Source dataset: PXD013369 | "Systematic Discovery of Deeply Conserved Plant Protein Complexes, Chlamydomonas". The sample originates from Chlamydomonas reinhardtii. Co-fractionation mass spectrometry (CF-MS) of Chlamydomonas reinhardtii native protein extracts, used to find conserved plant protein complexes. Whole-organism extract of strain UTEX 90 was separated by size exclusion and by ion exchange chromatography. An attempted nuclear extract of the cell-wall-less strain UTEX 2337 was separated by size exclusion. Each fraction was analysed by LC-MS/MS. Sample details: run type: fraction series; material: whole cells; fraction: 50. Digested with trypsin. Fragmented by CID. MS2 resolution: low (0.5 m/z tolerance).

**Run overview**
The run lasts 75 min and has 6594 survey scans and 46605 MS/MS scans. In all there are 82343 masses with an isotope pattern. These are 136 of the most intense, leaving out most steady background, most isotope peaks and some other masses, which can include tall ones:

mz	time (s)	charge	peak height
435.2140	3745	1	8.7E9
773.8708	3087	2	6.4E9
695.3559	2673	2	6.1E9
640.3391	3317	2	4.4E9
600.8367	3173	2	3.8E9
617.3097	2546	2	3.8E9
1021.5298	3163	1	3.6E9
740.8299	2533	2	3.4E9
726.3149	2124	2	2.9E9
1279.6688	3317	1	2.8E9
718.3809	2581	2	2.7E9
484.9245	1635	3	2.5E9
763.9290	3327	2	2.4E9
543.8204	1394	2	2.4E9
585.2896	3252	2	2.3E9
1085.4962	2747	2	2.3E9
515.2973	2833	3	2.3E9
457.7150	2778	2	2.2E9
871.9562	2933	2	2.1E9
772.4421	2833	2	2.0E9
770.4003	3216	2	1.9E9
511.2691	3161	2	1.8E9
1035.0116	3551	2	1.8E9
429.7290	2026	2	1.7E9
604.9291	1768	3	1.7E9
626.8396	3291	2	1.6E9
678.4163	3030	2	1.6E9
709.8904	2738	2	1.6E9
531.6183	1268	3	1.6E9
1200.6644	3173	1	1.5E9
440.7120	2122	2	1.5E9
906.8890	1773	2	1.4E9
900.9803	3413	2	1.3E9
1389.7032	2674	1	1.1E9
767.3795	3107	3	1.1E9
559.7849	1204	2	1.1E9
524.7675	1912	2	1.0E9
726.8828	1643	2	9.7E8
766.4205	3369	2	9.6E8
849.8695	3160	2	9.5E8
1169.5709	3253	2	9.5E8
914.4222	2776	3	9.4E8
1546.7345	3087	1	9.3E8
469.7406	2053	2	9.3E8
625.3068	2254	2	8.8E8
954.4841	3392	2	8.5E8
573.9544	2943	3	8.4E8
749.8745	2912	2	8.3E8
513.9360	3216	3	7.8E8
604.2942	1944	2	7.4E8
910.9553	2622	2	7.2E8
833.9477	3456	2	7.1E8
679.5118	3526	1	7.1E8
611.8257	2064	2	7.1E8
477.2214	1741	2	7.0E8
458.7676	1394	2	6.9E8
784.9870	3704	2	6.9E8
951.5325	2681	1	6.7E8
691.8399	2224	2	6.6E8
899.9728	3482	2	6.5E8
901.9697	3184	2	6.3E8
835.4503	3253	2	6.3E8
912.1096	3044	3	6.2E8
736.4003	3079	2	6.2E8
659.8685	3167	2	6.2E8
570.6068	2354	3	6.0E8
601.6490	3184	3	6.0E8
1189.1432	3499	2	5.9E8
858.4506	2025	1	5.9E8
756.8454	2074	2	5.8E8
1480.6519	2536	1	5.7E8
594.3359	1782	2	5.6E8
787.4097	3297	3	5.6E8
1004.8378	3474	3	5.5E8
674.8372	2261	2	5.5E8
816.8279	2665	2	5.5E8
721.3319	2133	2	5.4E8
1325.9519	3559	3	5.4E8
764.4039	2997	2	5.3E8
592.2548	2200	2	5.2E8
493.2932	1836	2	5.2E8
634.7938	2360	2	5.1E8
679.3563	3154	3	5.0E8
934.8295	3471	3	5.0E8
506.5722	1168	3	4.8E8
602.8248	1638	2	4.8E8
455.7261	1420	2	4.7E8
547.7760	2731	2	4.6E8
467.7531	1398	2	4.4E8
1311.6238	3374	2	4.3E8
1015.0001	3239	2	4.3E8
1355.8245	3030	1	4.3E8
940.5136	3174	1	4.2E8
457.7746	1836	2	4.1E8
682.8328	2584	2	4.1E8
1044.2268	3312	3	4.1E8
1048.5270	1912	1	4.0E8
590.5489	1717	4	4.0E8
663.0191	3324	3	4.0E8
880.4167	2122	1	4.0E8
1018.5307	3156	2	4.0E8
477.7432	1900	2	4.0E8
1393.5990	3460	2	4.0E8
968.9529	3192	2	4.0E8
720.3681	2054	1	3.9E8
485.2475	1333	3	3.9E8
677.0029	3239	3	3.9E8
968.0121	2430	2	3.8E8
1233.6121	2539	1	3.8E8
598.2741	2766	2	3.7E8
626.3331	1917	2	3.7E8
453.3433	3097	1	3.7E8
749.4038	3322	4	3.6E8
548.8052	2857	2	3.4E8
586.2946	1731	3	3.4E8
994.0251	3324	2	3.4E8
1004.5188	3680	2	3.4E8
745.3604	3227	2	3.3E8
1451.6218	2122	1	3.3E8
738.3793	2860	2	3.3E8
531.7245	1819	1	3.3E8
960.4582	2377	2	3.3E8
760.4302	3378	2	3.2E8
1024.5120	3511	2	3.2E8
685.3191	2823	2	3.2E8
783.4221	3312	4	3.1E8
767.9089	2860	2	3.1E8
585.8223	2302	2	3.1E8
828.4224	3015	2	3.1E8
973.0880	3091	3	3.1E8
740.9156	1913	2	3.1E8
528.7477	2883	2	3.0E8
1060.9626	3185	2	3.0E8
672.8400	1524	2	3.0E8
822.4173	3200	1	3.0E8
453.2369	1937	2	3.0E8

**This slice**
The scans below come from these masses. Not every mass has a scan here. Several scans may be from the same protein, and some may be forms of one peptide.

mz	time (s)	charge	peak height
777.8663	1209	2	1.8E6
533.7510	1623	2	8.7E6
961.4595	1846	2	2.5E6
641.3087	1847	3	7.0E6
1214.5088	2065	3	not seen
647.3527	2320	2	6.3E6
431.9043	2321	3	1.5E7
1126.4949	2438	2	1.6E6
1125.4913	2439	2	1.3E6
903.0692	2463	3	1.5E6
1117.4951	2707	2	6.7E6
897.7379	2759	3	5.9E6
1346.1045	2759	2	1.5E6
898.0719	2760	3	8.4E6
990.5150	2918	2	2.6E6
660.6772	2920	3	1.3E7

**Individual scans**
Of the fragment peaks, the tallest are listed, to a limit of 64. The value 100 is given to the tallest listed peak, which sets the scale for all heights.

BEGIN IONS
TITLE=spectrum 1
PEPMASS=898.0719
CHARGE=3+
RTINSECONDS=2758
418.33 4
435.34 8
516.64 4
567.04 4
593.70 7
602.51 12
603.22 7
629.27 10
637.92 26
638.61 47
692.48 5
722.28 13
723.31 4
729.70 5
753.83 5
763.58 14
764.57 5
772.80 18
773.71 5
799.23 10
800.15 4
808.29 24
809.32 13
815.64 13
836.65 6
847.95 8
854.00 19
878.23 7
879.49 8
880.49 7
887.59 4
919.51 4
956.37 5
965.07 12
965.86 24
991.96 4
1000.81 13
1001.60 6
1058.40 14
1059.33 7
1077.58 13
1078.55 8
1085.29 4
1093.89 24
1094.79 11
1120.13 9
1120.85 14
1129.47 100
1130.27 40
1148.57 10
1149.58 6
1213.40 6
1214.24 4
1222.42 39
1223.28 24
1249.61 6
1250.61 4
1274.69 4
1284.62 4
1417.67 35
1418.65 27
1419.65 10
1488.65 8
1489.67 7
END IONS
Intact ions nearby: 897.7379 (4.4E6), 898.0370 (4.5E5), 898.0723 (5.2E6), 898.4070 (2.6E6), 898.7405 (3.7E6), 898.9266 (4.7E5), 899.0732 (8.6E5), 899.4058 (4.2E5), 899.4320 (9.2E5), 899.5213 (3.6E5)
Ranking:
  VDDKYAHMATAAPATAGTGVADAAWDD selected as M+1 - 0.99
Source protein: RNA helicase (CHLRE_03g158750v5, A0A2K3DW82)
Peak labels: y3 at 435.34, b10++ at 567.04, b11++ at 602.51, b12++ or b20-H2O+++ at 637.92, b14++ at 722.28, y7 or b15-H2O++ at 763.58, b15++ at 772.80, b16-H2O++ at 799.23, b16++ at 808.29, b17++ at 836.65, y9 at 919.51, b20++ at 965.07, b21++ or y21++ at 1000.81, b22++ at 1058.40, y11 at 1077.58, y11 isotope at 1078.55, b23++ at 1093.89, b24-H2O++ at 1120.13, b24++ at 1129.47, y12 at 1148.57, y12 isotope at 1149.58, b25++ at 1222.42, y13 at 1249.61, y13 isotope at 1250.61, b12 at 1274.69, y15 at 1417.67, y15 isotope at 1418.65, y16 at 1488.65, y16 isotope at 1489.67

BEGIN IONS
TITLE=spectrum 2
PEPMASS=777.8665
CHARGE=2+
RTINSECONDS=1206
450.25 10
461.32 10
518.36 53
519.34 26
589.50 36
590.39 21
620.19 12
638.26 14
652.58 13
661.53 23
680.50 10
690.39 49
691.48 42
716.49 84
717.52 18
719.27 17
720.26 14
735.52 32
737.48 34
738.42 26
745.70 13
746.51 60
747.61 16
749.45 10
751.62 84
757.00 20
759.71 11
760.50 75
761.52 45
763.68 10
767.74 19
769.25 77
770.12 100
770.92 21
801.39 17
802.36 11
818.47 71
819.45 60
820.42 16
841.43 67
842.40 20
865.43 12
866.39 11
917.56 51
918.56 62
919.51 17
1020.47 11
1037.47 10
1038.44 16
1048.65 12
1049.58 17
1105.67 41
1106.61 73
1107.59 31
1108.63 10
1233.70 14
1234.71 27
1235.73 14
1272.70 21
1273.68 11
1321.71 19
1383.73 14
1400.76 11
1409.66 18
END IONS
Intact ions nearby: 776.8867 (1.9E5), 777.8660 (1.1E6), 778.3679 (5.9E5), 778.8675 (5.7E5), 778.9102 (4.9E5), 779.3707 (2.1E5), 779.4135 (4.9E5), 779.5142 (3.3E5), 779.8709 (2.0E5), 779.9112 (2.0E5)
Ranking:
  M[Oxidation]SSQGMVQTAGGSAVK - 0.99
Source protein: RNA helicase (CHLRE_03g158750v5, A0A2K3DW82)
Peak labels: b4 at 450.25, y5 at 461.32, y6 at 518.36, y7 at 589.50, b6-H2O at 620.19, b6 at 638.26, y8 at 690.39, b7-H2O at 719.27, b7 at 737.48, parent-H2O++ at 769.25, y9 at 818.47, b8 at 865.43, y10 at 917.56, b10-NH3 at 1020.47, b10 at 1037.47, y11 at 1048.65, y12 at 1105.67, y13 at 1233.70

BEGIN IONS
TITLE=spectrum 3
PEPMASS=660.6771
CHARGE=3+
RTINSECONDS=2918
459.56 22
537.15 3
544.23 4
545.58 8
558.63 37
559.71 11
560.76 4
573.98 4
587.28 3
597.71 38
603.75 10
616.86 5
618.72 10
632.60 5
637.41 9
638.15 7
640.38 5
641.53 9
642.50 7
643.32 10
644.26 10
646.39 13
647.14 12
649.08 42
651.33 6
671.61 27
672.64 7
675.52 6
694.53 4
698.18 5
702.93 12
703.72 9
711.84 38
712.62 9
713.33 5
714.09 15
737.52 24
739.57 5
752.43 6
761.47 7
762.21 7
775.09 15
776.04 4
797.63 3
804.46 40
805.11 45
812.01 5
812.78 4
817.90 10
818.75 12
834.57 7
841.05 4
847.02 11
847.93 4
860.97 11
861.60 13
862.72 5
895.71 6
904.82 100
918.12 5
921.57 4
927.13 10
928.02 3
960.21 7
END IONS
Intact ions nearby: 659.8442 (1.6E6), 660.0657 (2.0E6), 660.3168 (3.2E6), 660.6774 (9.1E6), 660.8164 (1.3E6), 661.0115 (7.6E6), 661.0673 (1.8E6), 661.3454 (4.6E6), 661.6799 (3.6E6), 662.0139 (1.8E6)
Ranking:
  ATSLWNDRDSYLVAQIK - 0.99
Source protein: RNA helicase (CHLRE_03g158750v5, A0A2K3DW82)
Peak labels: y4 at 459.56, y5 at 558.63, y5 isotope at 559.71, b10++ at 573.98, y15+++ at 603.75, y16+++ at 637.41, y6 at 671.61, y6 isotope at 672.64, y12++ at 711.84, y13++ at 804.46, y14++ or b15++ at 860.97, y15++ at 904.82

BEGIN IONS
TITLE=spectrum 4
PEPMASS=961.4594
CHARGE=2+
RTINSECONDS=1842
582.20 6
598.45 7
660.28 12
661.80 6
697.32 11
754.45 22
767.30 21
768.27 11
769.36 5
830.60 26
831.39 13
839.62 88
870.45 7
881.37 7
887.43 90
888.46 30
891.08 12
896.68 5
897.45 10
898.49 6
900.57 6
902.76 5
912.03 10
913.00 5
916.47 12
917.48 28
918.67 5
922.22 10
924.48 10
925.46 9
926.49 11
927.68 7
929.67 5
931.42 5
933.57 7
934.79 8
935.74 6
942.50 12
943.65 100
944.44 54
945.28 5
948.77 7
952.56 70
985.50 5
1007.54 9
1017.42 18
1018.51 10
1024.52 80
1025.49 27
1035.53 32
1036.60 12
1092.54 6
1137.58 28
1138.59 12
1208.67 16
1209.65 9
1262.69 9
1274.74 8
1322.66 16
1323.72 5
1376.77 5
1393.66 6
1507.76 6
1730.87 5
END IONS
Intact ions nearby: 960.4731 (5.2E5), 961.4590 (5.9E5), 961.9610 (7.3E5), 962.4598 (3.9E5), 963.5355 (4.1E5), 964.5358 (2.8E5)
Ranking:
  EDGINANALHGGLNQNER - 0.99
Source protein: RNA helicase (CHLRE_03g158750v5, A0A2K3DW82)
Peak labels: b6-H2O at 582.20, y5 at 660.28, y12++ at 661.80, b7-NH3 at 697.32, y14++ at 754.45, b8-H2O at 767.30, y16-H2O++ or y7 at 830.60, y16++ at 839.62, b9-NH3 at 881.37, y8 at 887.43, y8 isotope at 888.46, b9 at 898.49, parent-H2O++ at 952.56, a10 or y9-NH3 at 1007.54, b10-H2O at 1017.42, y9 at 1024.52, y9 isotope at 1025.49, b10 at 1035.53, b10 isotope at 1036.60, b11 at 1092.54, y10 at 1137.58, y10 isotope at 1138.59, y11 at 1208.67, y11 isotope at 1209.65, b13 at 1262.69, y12 at 1322.66, y12 isotope at 1323.72, y13 at 1393.66, y14 at 1507.76, b17-NH3 at 1730.87

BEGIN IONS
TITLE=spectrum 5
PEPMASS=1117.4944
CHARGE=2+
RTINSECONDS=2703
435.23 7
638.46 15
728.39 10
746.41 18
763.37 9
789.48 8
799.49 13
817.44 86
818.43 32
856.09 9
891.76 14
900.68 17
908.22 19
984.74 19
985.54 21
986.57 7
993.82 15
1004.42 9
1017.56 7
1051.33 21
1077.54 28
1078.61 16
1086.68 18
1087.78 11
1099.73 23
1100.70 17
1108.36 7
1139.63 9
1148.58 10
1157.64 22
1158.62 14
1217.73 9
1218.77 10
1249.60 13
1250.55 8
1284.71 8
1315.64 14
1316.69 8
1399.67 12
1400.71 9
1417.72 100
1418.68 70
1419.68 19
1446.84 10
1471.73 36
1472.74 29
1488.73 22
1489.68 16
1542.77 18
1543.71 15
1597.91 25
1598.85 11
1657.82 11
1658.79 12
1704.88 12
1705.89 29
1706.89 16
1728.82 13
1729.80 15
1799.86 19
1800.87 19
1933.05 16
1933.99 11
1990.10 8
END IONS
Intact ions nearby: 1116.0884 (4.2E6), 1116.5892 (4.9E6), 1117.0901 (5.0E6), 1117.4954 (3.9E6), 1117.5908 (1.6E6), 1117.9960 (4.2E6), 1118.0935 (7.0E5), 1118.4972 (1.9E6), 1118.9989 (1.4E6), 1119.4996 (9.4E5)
Ranking:
  YAHMATAAPATAGTGVADAAWDD - 0.99
Source protein: RNA helicase (CHLRE_03g158750v5, A0A2K3DW82)
Peak labels: y3 at 435.23, b7-H2O at 728.39, b7 at 746.41, y7 at 763.37, a8 at 789.48, b8-H2O at 799.49, b8 at 817.44, b8 isotope at 818.43, b20++ at 900.68, b10 at 985.54, b10 isotope at 986.57, y11 at 1077.54, y11 isotope at 1078.61, b11 at 1086.68, b11 isotope at 1087.78, parent-H2O++ at 1108.36, b12-H2O at 1139.63, y12 at 1148.58, b12 at 1157.64, b12 isotope at 1158.62, y13 at 1249.60, y13 isotope at 1250.55, b14 at 1315.64, b14 isotope at 1316.69, y15-H2O at 1399.67, y15-H2O isotope at 1400.71, y15 at 1417.72, y15 isotope at 1418.68, b16 at 1471.73, b16 isotope at 1472.74, y16 at 1488.73, y16 isotope at 1489.68, b17 at 1542.77, b17 isotope at 1543.71, b18 at 1657.82, b18 isotope at 1658.79, b19 at 1728.82, b19 isotope at 1729.80, b20 at 1799.86, b20 isotope at 1800.87

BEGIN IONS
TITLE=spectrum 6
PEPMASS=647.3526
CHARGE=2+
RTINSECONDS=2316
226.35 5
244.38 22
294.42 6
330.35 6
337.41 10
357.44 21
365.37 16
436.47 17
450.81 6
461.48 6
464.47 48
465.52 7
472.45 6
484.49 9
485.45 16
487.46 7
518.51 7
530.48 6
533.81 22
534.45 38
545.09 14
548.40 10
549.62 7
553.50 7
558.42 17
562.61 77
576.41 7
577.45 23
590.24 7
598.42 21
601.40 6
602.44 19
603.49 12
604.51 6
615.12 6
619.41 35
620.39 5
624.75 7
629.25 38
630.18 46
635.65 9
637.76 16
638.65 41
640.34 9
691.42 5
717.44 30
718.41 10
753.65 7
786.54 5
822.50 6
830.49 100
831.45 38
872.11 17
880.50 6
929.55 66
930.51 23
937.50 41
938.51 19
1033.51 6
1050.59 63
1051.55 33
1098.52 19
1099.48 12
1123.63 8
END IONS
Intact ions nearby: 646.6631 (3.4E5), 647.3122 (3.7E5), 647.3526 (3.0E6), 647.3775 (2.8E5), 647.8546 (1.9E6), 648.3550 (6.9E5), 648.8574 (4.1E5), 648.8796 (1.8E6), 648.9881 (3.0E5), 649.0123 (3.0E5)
Ranking:
  GIGHVINMDLPK - 0.99
Source protein: RNA helicase (CHLRE_03g158750v5, A0A2K3DW82)
Peak labels: y2-H2O at 226.35, y2 at 244.38, a4 or b7-H2O++ at 337.41, y3 at 357.44, b4 at 365.37, b5 at 464.47, y4 at 472.45, y9++ at 533.81, y10++ at 562.61, b6 at 577.45, parent-H2O++ at 638.65, b7 at 691.42, y6 at 717.44, y6 isotope at 718.41, b8 at 822.50, y7 at 830.49, y7 isotope at 831.45, y8 at 929.55, y8 isotope at 930.51, b9 at 937.50, b9 isotope at 938.51, b10-NH3 at 1033.51, b10 at 1050.59, b10 isotope at 1051.55, y10 at 1123.63

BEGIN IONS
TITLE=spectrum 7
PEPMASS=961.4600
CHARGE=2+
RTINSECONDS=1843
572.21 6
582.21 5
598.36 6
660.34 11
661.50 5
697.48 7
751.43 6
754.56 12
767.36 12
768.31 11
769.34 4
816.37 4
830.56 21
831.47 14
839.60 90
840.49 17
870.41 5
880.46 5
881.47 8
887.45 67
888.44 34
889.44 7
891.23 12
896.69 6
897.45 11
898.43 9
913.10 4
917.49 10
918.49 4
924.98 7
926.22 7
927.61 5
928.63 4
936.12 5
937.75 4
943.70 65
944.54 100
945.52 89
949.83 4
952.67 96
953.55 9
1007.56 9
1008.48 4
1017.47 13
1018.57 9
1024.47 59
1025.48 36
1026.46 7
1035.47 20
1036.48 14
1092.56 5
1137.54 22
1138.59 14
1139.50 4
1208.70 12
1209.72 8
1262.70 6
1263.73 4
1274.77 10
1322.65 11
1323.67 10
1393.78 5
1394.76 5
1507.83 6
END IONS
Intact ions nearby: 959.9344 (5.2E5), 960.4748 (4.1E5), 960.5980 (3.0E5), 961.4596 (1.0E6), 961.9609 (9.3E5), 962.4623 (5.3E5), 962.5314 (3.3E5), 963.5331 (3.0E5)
The same precursor as scan 4 and at about the same time. Shared peaks include that scan's y9, y10, y11, y12, y13, y14, y14++ and y16++.
Ranking:
  EDGINANALHGGLNQNER - 0.99
Source protein: RNA helicase (CHLRE_03g158750v5, A0A2K3DW82)
Peak labels: a6 at 572.21, b6-H2O at 582.21, y5 at 660.34, y5 isotope at 661.50, y14++ at 754.56, b8-H2O at 767.36, y7 or y16-H2O++ at 830.56, y16++ at 839.60, b9-H2O at 880.46, b9-NH3 at 881.47, y8 at 887.45, y8 isotope at 888.44, parent-H2O++ at 952.67, y9-NH3 or a10 at 1007.56, b10-H2O at 1017.47, b10-H2O isotope at 1018.57, y9 at 1024.47, y9 isotope at 1025.48, b10 at 1035.47, b10 isotope at 1036.48, b11 at 1092.56, y10 at 1137.54, y10 isotope at 1138.59, y11 at 1208.70, y11 isotope at 1209.72, b13 at 1262.70, b13 isotope at 1263.73, y12 at 1322.65, y12 isotope at 1323.67, y13 at 1393.78, y14 at 1507.83

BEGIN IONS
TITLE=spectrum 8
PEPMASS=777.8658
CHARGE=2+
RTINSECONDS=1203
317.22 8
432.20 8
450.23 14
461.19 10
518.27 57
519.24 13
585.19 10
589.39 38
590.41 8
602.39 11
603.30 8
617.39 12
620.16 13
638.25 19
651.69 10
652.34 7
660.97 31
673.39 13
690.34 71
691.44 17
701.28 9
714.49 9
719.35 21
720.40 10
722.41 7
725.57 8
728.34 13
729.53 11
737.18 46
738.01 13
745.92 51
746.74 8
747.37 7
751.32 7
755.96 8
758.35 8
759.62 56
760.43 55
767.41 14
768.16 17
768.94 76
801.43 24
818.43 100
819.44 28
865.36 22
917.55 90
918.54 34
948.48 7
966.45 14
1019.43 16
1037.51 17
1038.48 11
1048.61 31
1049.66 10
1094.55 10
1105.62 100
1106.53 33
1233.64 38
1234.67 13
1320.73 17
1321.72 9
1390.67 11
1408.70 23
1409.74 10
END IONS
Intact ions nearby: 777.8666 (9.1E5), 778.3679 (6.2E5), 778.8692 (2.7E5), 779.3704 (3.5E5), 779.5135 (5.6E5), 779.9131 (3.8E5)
The same precursor as scan 2 and at about the same time. The peaks in common include scan 2's y6, y7, y8, y9, y10, y11, y12 and y13.
Ranking:
  M[Oxidation]SSQGMVQTAGGSAVK - 0.99
Source protein: RNA helicase (CHLRE_03g158750v5, A0A2K3DW82)
Peak labels: y3 at 317.22, b4-H2O at 432.20, b4 at 450.23, y5 at 461.19, y6 at 518.27, y6 isotope at 519.24, y7 at 589.39, y7 isotope at 590.41, y13++ at 617.39, b6-H2O at 620.16, b6 at 638.25, y14++ at 660.97, y8-NH3 at 673.39, y8 at 690.34, y8 isotope at 691.44, b7-H2O at 719.35, b7-H2O isotope at 720.40, b7 at 737.18, b7 isotope at 738.01, parent-H2O++ at 768.94, y9-NH3 at 801.43, y9 at 818.43, y9 isotope at 819.44, b8 at 865.36, y10 at 917.55, y10 isotope at 918.54, b9-H2O at 948.48, b9 at 966.45, b10-H2O at 1019.43, b10 at 1037.51, b10 isotope at 1038.48, y11 at 1048.61, y11 isotope at 1049.66, b11 at 1094.55, y12 at 1105.62, y12 isotope at 1106.53, y13 at 1233.64, y13 isotope at 1234.67, y14 at 1320.73, y14 isotope at 1321.72, b15-H2O or y15-NH3 at 1390.67, b15 at 1408.70, b15 isotope at 1409.74

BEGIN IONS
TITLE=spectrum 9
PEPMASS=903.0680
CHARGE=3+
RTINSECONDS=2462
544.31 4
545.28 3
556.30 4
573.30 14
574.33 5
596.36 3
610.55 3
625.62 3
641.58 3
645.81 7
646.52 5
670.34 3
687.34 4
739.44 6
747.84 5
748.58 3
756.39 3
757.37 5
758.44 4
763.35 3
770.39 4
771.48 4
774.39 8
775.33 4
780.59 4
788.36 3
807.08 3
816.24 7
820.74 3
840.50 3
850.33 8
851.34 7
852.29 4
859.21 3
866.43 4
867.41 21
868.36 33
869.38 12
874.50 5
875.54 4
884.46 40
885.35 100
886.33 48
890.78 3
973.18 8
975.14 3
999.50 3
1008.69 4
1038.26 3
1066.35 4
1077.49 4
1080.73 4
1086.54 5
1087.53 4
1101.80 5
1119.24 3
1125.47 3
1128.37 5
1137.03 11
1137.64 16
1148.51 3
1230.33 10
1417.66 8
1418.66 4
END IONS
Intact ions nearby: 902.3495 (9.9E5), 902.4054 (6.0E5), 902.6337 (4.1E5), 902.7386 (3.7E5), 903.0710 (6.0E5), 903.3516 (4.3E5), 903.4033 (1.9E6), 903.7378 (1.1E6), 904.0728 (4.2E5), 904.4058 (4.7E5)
Against scan 5, the neutral mass is about 473.21 Da heavier. The peaks in common include that scan's y7, y11 and y15. Shifted by that mass, divided by the ion's charge: that scan's b20++ to 1137.03 (b24++ here).
Ranking:
  VDDKYAHM[Oxidation]ATAAPATAGTGVADAAWDD - 0.90
Source protein: RNA helicase (CHLRE_03g158750v5, A0A2K3DW82)
Peak labels: y7 at 763.35, y11 at 1077.49, y23++ at 1125.47, b24++ at 1137.03, b25++ at 1230.33, y15 at 1417.66, y15 isotope at 1418.66

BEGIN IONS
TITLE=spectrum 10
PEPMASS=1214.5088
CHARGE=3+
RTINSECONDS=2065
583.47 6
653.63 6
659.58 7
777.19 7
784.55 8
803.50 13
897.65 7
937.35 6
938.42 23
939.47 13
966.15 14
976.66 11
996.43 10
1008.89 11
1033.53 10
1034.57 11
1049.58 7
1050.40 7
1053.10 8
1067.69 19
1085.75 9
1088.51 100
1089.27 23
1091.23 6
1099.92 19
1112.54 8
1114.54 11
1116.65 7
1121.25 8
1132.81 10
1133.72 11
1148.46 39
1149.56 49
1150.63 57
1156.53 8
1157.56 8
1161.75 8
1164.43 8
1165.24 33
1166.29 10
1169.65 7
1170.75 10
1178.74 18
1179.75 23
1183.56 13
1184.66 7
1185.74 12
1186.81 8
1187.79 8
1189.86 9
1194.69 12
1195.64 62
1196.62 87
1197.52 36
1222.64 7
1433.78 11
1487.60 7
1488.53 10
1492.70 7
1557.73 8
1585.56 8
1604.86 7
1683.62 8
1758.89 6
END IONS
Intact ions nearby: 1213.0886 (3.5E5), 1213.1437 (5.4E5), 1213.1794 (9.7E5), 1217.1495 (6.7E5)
Ranking: no peptide assigned

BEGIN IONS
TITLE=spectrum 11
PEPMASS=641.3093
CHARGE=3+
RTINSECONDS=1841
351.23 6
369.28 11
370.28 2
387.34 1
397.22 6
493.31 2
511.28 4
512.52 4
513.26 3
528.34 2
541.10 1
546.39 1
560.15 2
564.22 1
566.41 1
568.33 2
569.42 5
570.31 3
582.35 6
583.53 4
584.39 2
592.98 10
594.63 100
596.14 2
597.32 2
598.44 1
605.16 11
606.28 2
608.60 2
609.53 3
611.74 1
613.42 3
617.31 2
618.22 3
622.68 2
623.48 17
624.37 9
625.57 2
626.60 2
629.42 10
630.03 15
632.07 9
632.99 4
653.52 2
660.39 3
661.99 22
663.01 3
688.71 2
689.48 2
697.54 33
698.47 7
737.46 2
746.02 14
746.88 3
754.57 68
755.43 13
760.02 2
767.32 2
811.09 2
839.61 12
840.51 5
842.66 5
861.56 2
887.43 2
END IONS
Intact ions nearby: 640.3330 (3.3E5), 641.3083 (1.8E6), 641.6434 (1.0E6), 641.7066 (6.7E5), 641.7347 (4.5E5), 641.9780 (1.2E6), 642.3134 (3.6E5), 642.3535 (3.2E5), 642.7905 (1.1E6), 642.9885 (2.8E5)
The same neutral mass as scan 7, in a different charge state and at about the same time. Recurring here: scan 7's y5, y14++ and y16++.
Ranking:
  EDGINANALHGGLNQNER - 0.99
Source protein: RNA helicase (CHLRE_03g158750v5, A0A2K3DW82)
Peak labels: b4-H2O at 397.22, b5-H2O at 511.28, y10++ at 569.42, y11++ at 605.16, b13++ at 632.07, y5 at 660.39, y12++ at 661.99, y13++ at 697.54, y14++ at 754.57, y15++ at 811.09, y16++ at 839.61

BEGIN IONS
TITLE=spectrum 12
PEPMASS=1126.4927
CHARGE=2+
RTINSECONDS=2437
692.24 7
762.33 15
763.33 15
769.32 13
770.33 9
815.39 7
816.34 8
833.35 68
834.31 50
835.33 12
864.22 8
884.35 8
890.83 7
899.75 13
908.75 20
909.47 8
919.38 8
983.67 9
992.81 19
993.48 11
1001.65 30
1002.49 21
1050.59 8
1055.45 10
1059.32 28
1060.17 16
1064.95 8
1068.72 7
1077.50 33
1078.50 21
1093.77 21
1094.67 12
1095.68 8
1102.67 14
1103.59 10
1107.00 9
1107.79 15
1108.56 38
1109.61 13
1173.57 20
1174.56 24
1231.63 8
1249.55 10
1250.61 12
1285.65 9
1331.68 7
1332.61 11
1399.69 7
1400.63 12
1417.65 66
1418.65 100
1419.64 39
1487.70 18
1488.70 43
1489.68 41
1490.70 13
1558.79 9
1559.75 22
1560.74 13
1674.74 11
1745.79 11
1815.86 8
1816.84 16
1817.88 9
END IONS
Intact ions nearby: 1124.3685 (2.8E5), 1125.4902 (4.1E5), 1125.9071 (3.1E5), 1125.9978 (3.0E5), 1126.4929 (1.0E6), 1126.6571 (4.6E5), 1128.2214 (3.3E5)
Ranking:
  YAHM[Oxidation]ATAAPATAGTGVADAAWDD selected as M+2 - 0.99
Source protein: RNA helicase (CHLRE_03g158750v5, A0A2K3DW82)
Peak labels: y6 at 692.24, b7 at 762.33, y7 at 763.33, b8-H2O at 815.39, b8-NH3 at 816.34, b8 at 833.35, y9 at 919.38, b21++ or b10 at 1001.65, y11 at 1077.50, y11 isotope at 1078.50, b11 at 1102.67, b11 isotope at 1103.59, b12 at 1173.57, y13-H2O at 1231.63, y13 at 1249.55, b14 at 1331.68, y15-H2O at 1399.69, y15 at 1417.65, b16 at 1487.70, y16 at 1488.70, y16 isotope at 1489.68, b17 at 1558.79, y17 at 1559.75, y17 isotope at 1560.74, b20 at 1815.86

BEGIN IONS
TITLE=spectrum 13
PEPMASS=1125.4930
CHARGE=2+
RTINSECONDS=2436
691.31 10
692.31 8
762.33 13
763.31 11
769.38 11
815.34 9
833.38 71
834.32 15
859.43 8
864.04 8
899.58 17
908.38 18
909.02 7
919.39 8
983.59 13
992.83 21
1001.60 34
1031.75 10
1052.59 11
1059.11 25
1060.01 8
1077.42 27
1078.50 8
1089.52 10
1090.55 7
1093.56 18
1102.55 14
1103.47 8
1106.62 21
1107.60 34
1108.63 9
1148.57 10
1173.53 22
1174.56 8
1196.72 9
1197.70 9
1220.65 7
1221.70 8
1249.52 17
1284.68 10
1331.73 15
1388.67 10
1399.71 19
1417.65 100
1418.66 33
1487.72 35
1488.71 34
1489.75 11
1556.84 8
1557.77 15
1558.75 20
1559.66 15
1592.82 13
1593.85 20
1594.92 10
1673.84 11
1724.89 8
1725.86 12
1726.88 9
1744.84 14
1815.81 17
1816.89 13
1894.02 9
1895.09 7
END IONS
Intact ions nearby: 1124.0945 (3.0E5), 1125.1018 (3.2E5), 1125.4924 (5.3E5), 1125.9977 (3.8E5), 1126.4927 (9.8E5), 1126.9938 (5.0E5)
Relative to scan 5, the neutral mass is about 16.00 Da heavier. Recurring here: scan 5's y7, y11, y12, y13, y15 and y16. Shifted by that mass: that scan's b7 to 762.33, b8 to 833.38, b11 to 1102.55, b12 to 1173.53, b14 to 1331.73.
Ranking:
  YAHM[Oxidation]ATAAPATAGTGVADAAWDD - 0.99
Source protein: RNA helicase (CHLRE_03g158750v5, A0A2K3DW82)
Peak labels: b6 at 691.31, y6 at 692.31, b7 at 762.33, y7 at 763.31, b8-H2O at 815.34, b8 at 833.38, b8 isotope at 834.32, y9 at 919.39, b10 or b21++ at 1001.60, b22++ at 1059.11, y11 at 1077.42, y11 isotope at 1078.50, b11 at 1102.55, b11 isotope at 1103.47, y12 at 1148.57, b12 at 1173.53, b12 isotope at 1174.56, y13 at 1249.52, b14 at 1331.73, b15 at 1388.67, y15 at 1417.65, y15 isotope at 1418.66, b16 at 1487.72, y16 at 1488.71, y16 isotope at 1489.75, b17 at 1558.75, b18 at 1673.84, b19 at 1744.84, b20 at 1815.81, b20 isotope at 1816.89

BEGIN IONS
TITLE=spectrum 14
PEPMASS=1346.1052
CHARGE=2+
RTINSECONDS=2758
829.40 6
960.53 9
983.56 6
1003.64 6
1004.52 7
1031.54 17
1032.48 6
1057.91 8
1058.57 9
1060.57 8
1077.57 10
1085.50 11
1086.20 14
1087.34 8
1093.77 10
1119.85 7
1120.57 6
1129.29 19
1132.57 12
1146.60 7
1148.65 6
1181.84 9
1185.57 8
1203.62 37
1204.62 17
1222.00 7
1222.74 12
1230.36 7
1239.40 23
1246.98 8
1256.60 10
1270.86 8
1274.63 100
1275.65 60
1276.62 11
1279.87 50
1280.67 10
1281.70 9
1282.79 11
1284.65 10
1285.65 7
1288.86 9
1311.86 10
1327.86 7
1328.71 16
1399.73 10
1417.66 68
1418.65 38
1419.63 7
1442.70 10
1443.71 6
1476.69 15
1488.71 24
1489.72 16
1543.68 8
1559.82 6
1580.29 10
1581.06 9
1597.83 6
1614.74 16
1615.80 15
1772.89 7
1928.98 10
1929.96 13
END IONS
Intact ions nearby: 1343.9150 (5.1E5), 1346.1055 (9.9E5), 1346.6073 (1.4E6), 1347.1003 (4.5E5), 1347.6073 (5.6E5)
Relative to scan 9, this peptide measures about 15.99 Da lighter. Shared peaks include that scan's y11 and y15. Shifted by that mass, divided by the ion's charge: that scan's b24++ to 1129.29.
Ranking:
  VDDKYAHMATAAPATAGTGVADAAWDD - 0.99
Source protein: RNA helicase (CHLRE_03g158750v5, A0A2K3DW82)
Peak labels: b7 at 829.40, b8 at 960.53, a9 at 1003.64, b9 at 1031.54, b9 isotope at 1032.48, y11 at 1077.57, b23++ at 1093.77, b24++ at 1129.29, b10 at 1132.57, y12 at 1148.65, y24++ at 1181.84, b11-H2O at 1185.57, b11 at 1203.62, b11 isotope at 1204.62, y25++ at 1239.40, b12-H2O at 1256.60, b12 at 1274.63, b12 isotope at 1275.65, b26++ at 1279.87, y15-H2O at 1399.73, y15 at 1417.66, y15 isotope at 1418.65, b14 at 1442.70, b14 isotope at 1443.71, y16 at 1488.71, y16 isotope at 1489.72, b15 at 1543.68, y17 at 1559.82, b16-NH3 at 1597.83, b16 at 1614.74, b16 isotope at 1615.80, b18 at 1772.89, b20 at 1928.98, b20 isotope at 1929.96

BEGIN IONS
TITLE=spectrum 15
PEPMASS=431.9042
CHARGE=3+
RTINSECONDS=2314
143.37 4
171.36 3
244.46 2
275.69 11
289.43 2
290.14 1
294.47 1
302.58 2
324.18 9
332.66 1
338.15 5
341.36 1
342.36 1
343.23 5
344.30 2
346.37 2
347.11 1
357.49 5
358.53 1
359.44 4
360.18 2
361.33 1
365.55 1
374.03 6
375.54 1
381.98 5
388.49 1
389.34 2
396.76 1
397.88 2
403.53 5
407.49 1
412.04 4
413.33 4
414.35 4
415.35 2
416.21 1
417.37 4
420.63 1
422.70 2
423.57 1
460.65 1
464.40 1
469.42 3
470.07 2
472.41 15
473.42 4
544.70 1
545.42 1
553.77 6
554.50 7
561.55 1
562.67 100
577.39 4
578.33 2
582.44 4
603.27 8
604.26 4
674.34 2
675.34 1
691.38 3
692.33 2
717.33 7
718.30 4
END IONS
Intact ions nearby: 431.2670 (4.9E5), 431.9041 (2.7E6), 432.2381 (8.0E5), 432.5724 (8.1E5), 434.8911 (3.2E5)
The same neutral mass as scan 6, in a different charge state and at about the same time. Recurring here: that scan's b6, b7, y4, y6 and y10++.
Ranking:
  GIGHVINMDLPK - 0.99
Source protein: RNA helicase (CHLRE_03g158750v5, A0A2K3DW82)
Peak labels: b6++ at 289.43, b7++ at 346.37, y6++ at 359.44, b9++ at 469.42, y4 at 472.41, y4 isotope at 473.42, y10++ at 562.67, b6 at 577.39, y5 at 603.27, y5 isotope at 604.26, b7 at 691.38, y6 at 717.33, y6 isotope at 718.30

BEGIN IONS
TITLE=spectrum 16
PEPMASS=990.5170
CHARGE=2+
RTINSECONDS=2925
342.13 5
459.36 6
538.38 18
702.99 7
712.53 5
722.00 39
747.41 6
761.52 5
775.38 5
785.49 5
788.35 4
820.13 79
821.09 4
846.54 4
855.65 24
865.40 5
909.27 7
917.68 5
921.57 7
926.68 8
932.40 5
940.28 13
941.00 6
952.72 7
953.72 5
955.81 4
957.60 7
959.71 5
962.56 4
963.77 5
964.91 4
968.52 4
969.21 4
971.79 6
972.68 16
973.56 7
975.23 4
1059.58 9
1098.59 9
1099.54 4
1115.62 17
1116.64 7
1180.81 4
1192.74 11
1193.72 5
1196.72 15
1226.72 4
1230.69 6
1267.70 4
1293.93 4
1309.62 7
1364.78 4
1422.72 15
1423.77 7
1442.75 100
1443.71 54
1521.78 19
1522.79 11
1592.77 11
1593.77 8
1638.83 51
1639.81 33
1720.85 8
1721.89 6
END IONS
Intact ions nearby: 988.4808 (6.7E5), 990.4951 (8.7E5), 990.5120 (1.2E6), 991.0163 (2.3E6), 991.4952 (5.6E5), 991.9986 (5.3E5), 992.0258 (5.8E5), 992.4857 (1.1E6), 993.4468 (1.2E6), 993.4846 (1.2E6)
Ranking:
  ATSLWNDRDSYLVAQIK - 0.90
Source protein: RNA helicase (CHLRE_03g158750v5, A0A2K3DW82)
Peak labels: y4 at 459.36, b7 at 788.35, y8 at 921.57, b9 at 1059.58, y10 at 1192.74, y10 isotope at 1193.72, b11 at 1309.62, b12 at 1422.72, b12 isotope at 1423.77, b13 at 1521.78, b13 isotope at 1522.79, b14 at 1592.77, b14 isotope at 1593.77

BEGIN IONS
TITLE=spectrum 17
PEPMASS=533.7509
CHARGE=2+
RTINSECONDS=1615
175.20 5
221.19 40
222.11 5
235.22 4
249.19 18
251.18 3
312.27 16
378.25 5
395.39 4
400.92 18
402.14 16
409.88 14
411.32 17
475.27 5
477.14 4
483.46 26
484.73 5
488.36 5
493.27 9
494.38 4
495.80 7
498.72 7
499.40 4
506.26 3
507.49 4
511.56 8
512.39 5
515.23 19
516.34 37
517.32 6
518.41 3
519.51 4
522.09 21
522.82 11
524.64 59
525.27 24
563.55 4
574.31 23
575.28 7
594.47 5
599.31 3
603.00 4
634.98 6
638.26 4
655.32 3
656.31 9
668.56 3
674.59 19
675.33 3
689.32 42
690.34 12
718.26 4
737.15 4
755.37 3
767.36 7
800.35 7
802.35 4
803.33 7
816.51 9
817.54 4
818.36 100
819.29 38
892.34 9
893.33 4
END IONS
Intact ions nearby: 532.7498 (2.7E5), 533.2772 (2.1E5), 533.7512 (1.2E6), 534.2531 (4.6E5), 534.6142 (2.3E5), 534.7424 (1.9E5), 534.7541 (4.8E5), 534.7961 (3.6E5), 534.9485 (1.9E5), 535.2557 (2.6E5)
Ranking:
  TFEDYVHR - 0.99
Source protein: RNA helicase (CHLRE_03g158750v5, A0A2K3DW82)
Peak labels: y1 at 175.20, a2 at 221.19, b2 at 249.19, y2 at 312.27, b3 at 378.25, y6-H2O++ at 400.92, y6++ at 409.88, y3 at 411.32, b4-H2O at 475.27, y7++ at 483.46, b4 at 493.27, b4 isotope at 494.38, parent-H2O++ at 524.64, y4 at 574.31, y4 isotope at 575.28, b5-H2O at 638.26, b5 at 656.31, y5 at 689.32, y5 isotope at 690.34, b6 at 755.37, y6-H2O at 800.35, y6 at 818.36, y6 isotope at 819.29, b7 at 892.34, b7 isotope at 893.33

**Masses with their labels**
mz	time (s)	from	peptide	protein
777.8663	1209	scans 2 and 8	M[Oxidation]SSQGMVQTAGGSAVK	RNA helicase (A0A2K3DW82)
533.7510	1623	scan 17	TFEDYVHR	RNA helicase (A0A2K3DW82)
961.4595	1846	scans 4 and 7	EDGINANALHGGLNQNER	RNA helicase (A0A2K3DW82)
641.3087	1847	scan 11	EDGINANALHGGLNQNER	RNA helicase (A0A2K3DW82)
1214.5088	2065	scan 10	unlabelled	-
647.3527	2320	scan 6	GIGHVINMDLPK	RNA helicase (A0A2K3DW82)
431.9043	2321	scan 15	GIGHVINMDLPK	RNA helicase (A0A2K3DW82)
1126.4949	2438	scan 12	YAHM[Oxidation]ATAAPATAGTGVADAAWDD selected as M+2	RNA helicase (A0A2K3DW82)
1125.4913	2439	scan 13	YAHM[Oxidation]ATAAPATAGTGVADAAWDD	RNA helicase (A0A2K3DW82)
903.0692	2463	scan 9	VDDKYAHM[Oxidation]ATAAPATAGTGVADAAWDD	RNA helicase (A0A2K3DW82)
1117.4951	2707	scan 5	YAHMATAAPATAGTGVADAAWDD	RNA helicase (A0A2K3DW82)
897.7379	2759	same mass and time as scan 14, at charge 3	VDDKYAHMATAAPATAGTGVADAAWDD	RNA helicase (A0A2K3DW82)
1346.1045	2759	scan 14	VDDKYAHMATAAPATAGTGVADAAWDD	RNA helicase (A0A2K3DW82)
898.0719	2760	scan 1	VDDKYAHMATAAPATAGTGVADAAWDD selected as M+1	RNA helicase (A0A2K3DW82)
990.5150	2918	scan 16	ATSLWNDRDSYLVAQIK	RNA helicase (A0A2K3DW82)
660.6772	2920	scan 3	ATSLWNDRDSYLVAQIK	RNA helicase (A0A2K3DW82)

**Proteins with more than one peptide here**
- Scans 1, 2, 3, 4, 5, 6, 7, 8, 9, 11, 12, 13, 14, 15, 16 and 17: 7 peptides of RNA helicase (CHLRE_03g158750v5, A0A2K3DW82). These scans cover residues 397-414, 443-462, 475-491 and 528-570 of its 570 residues.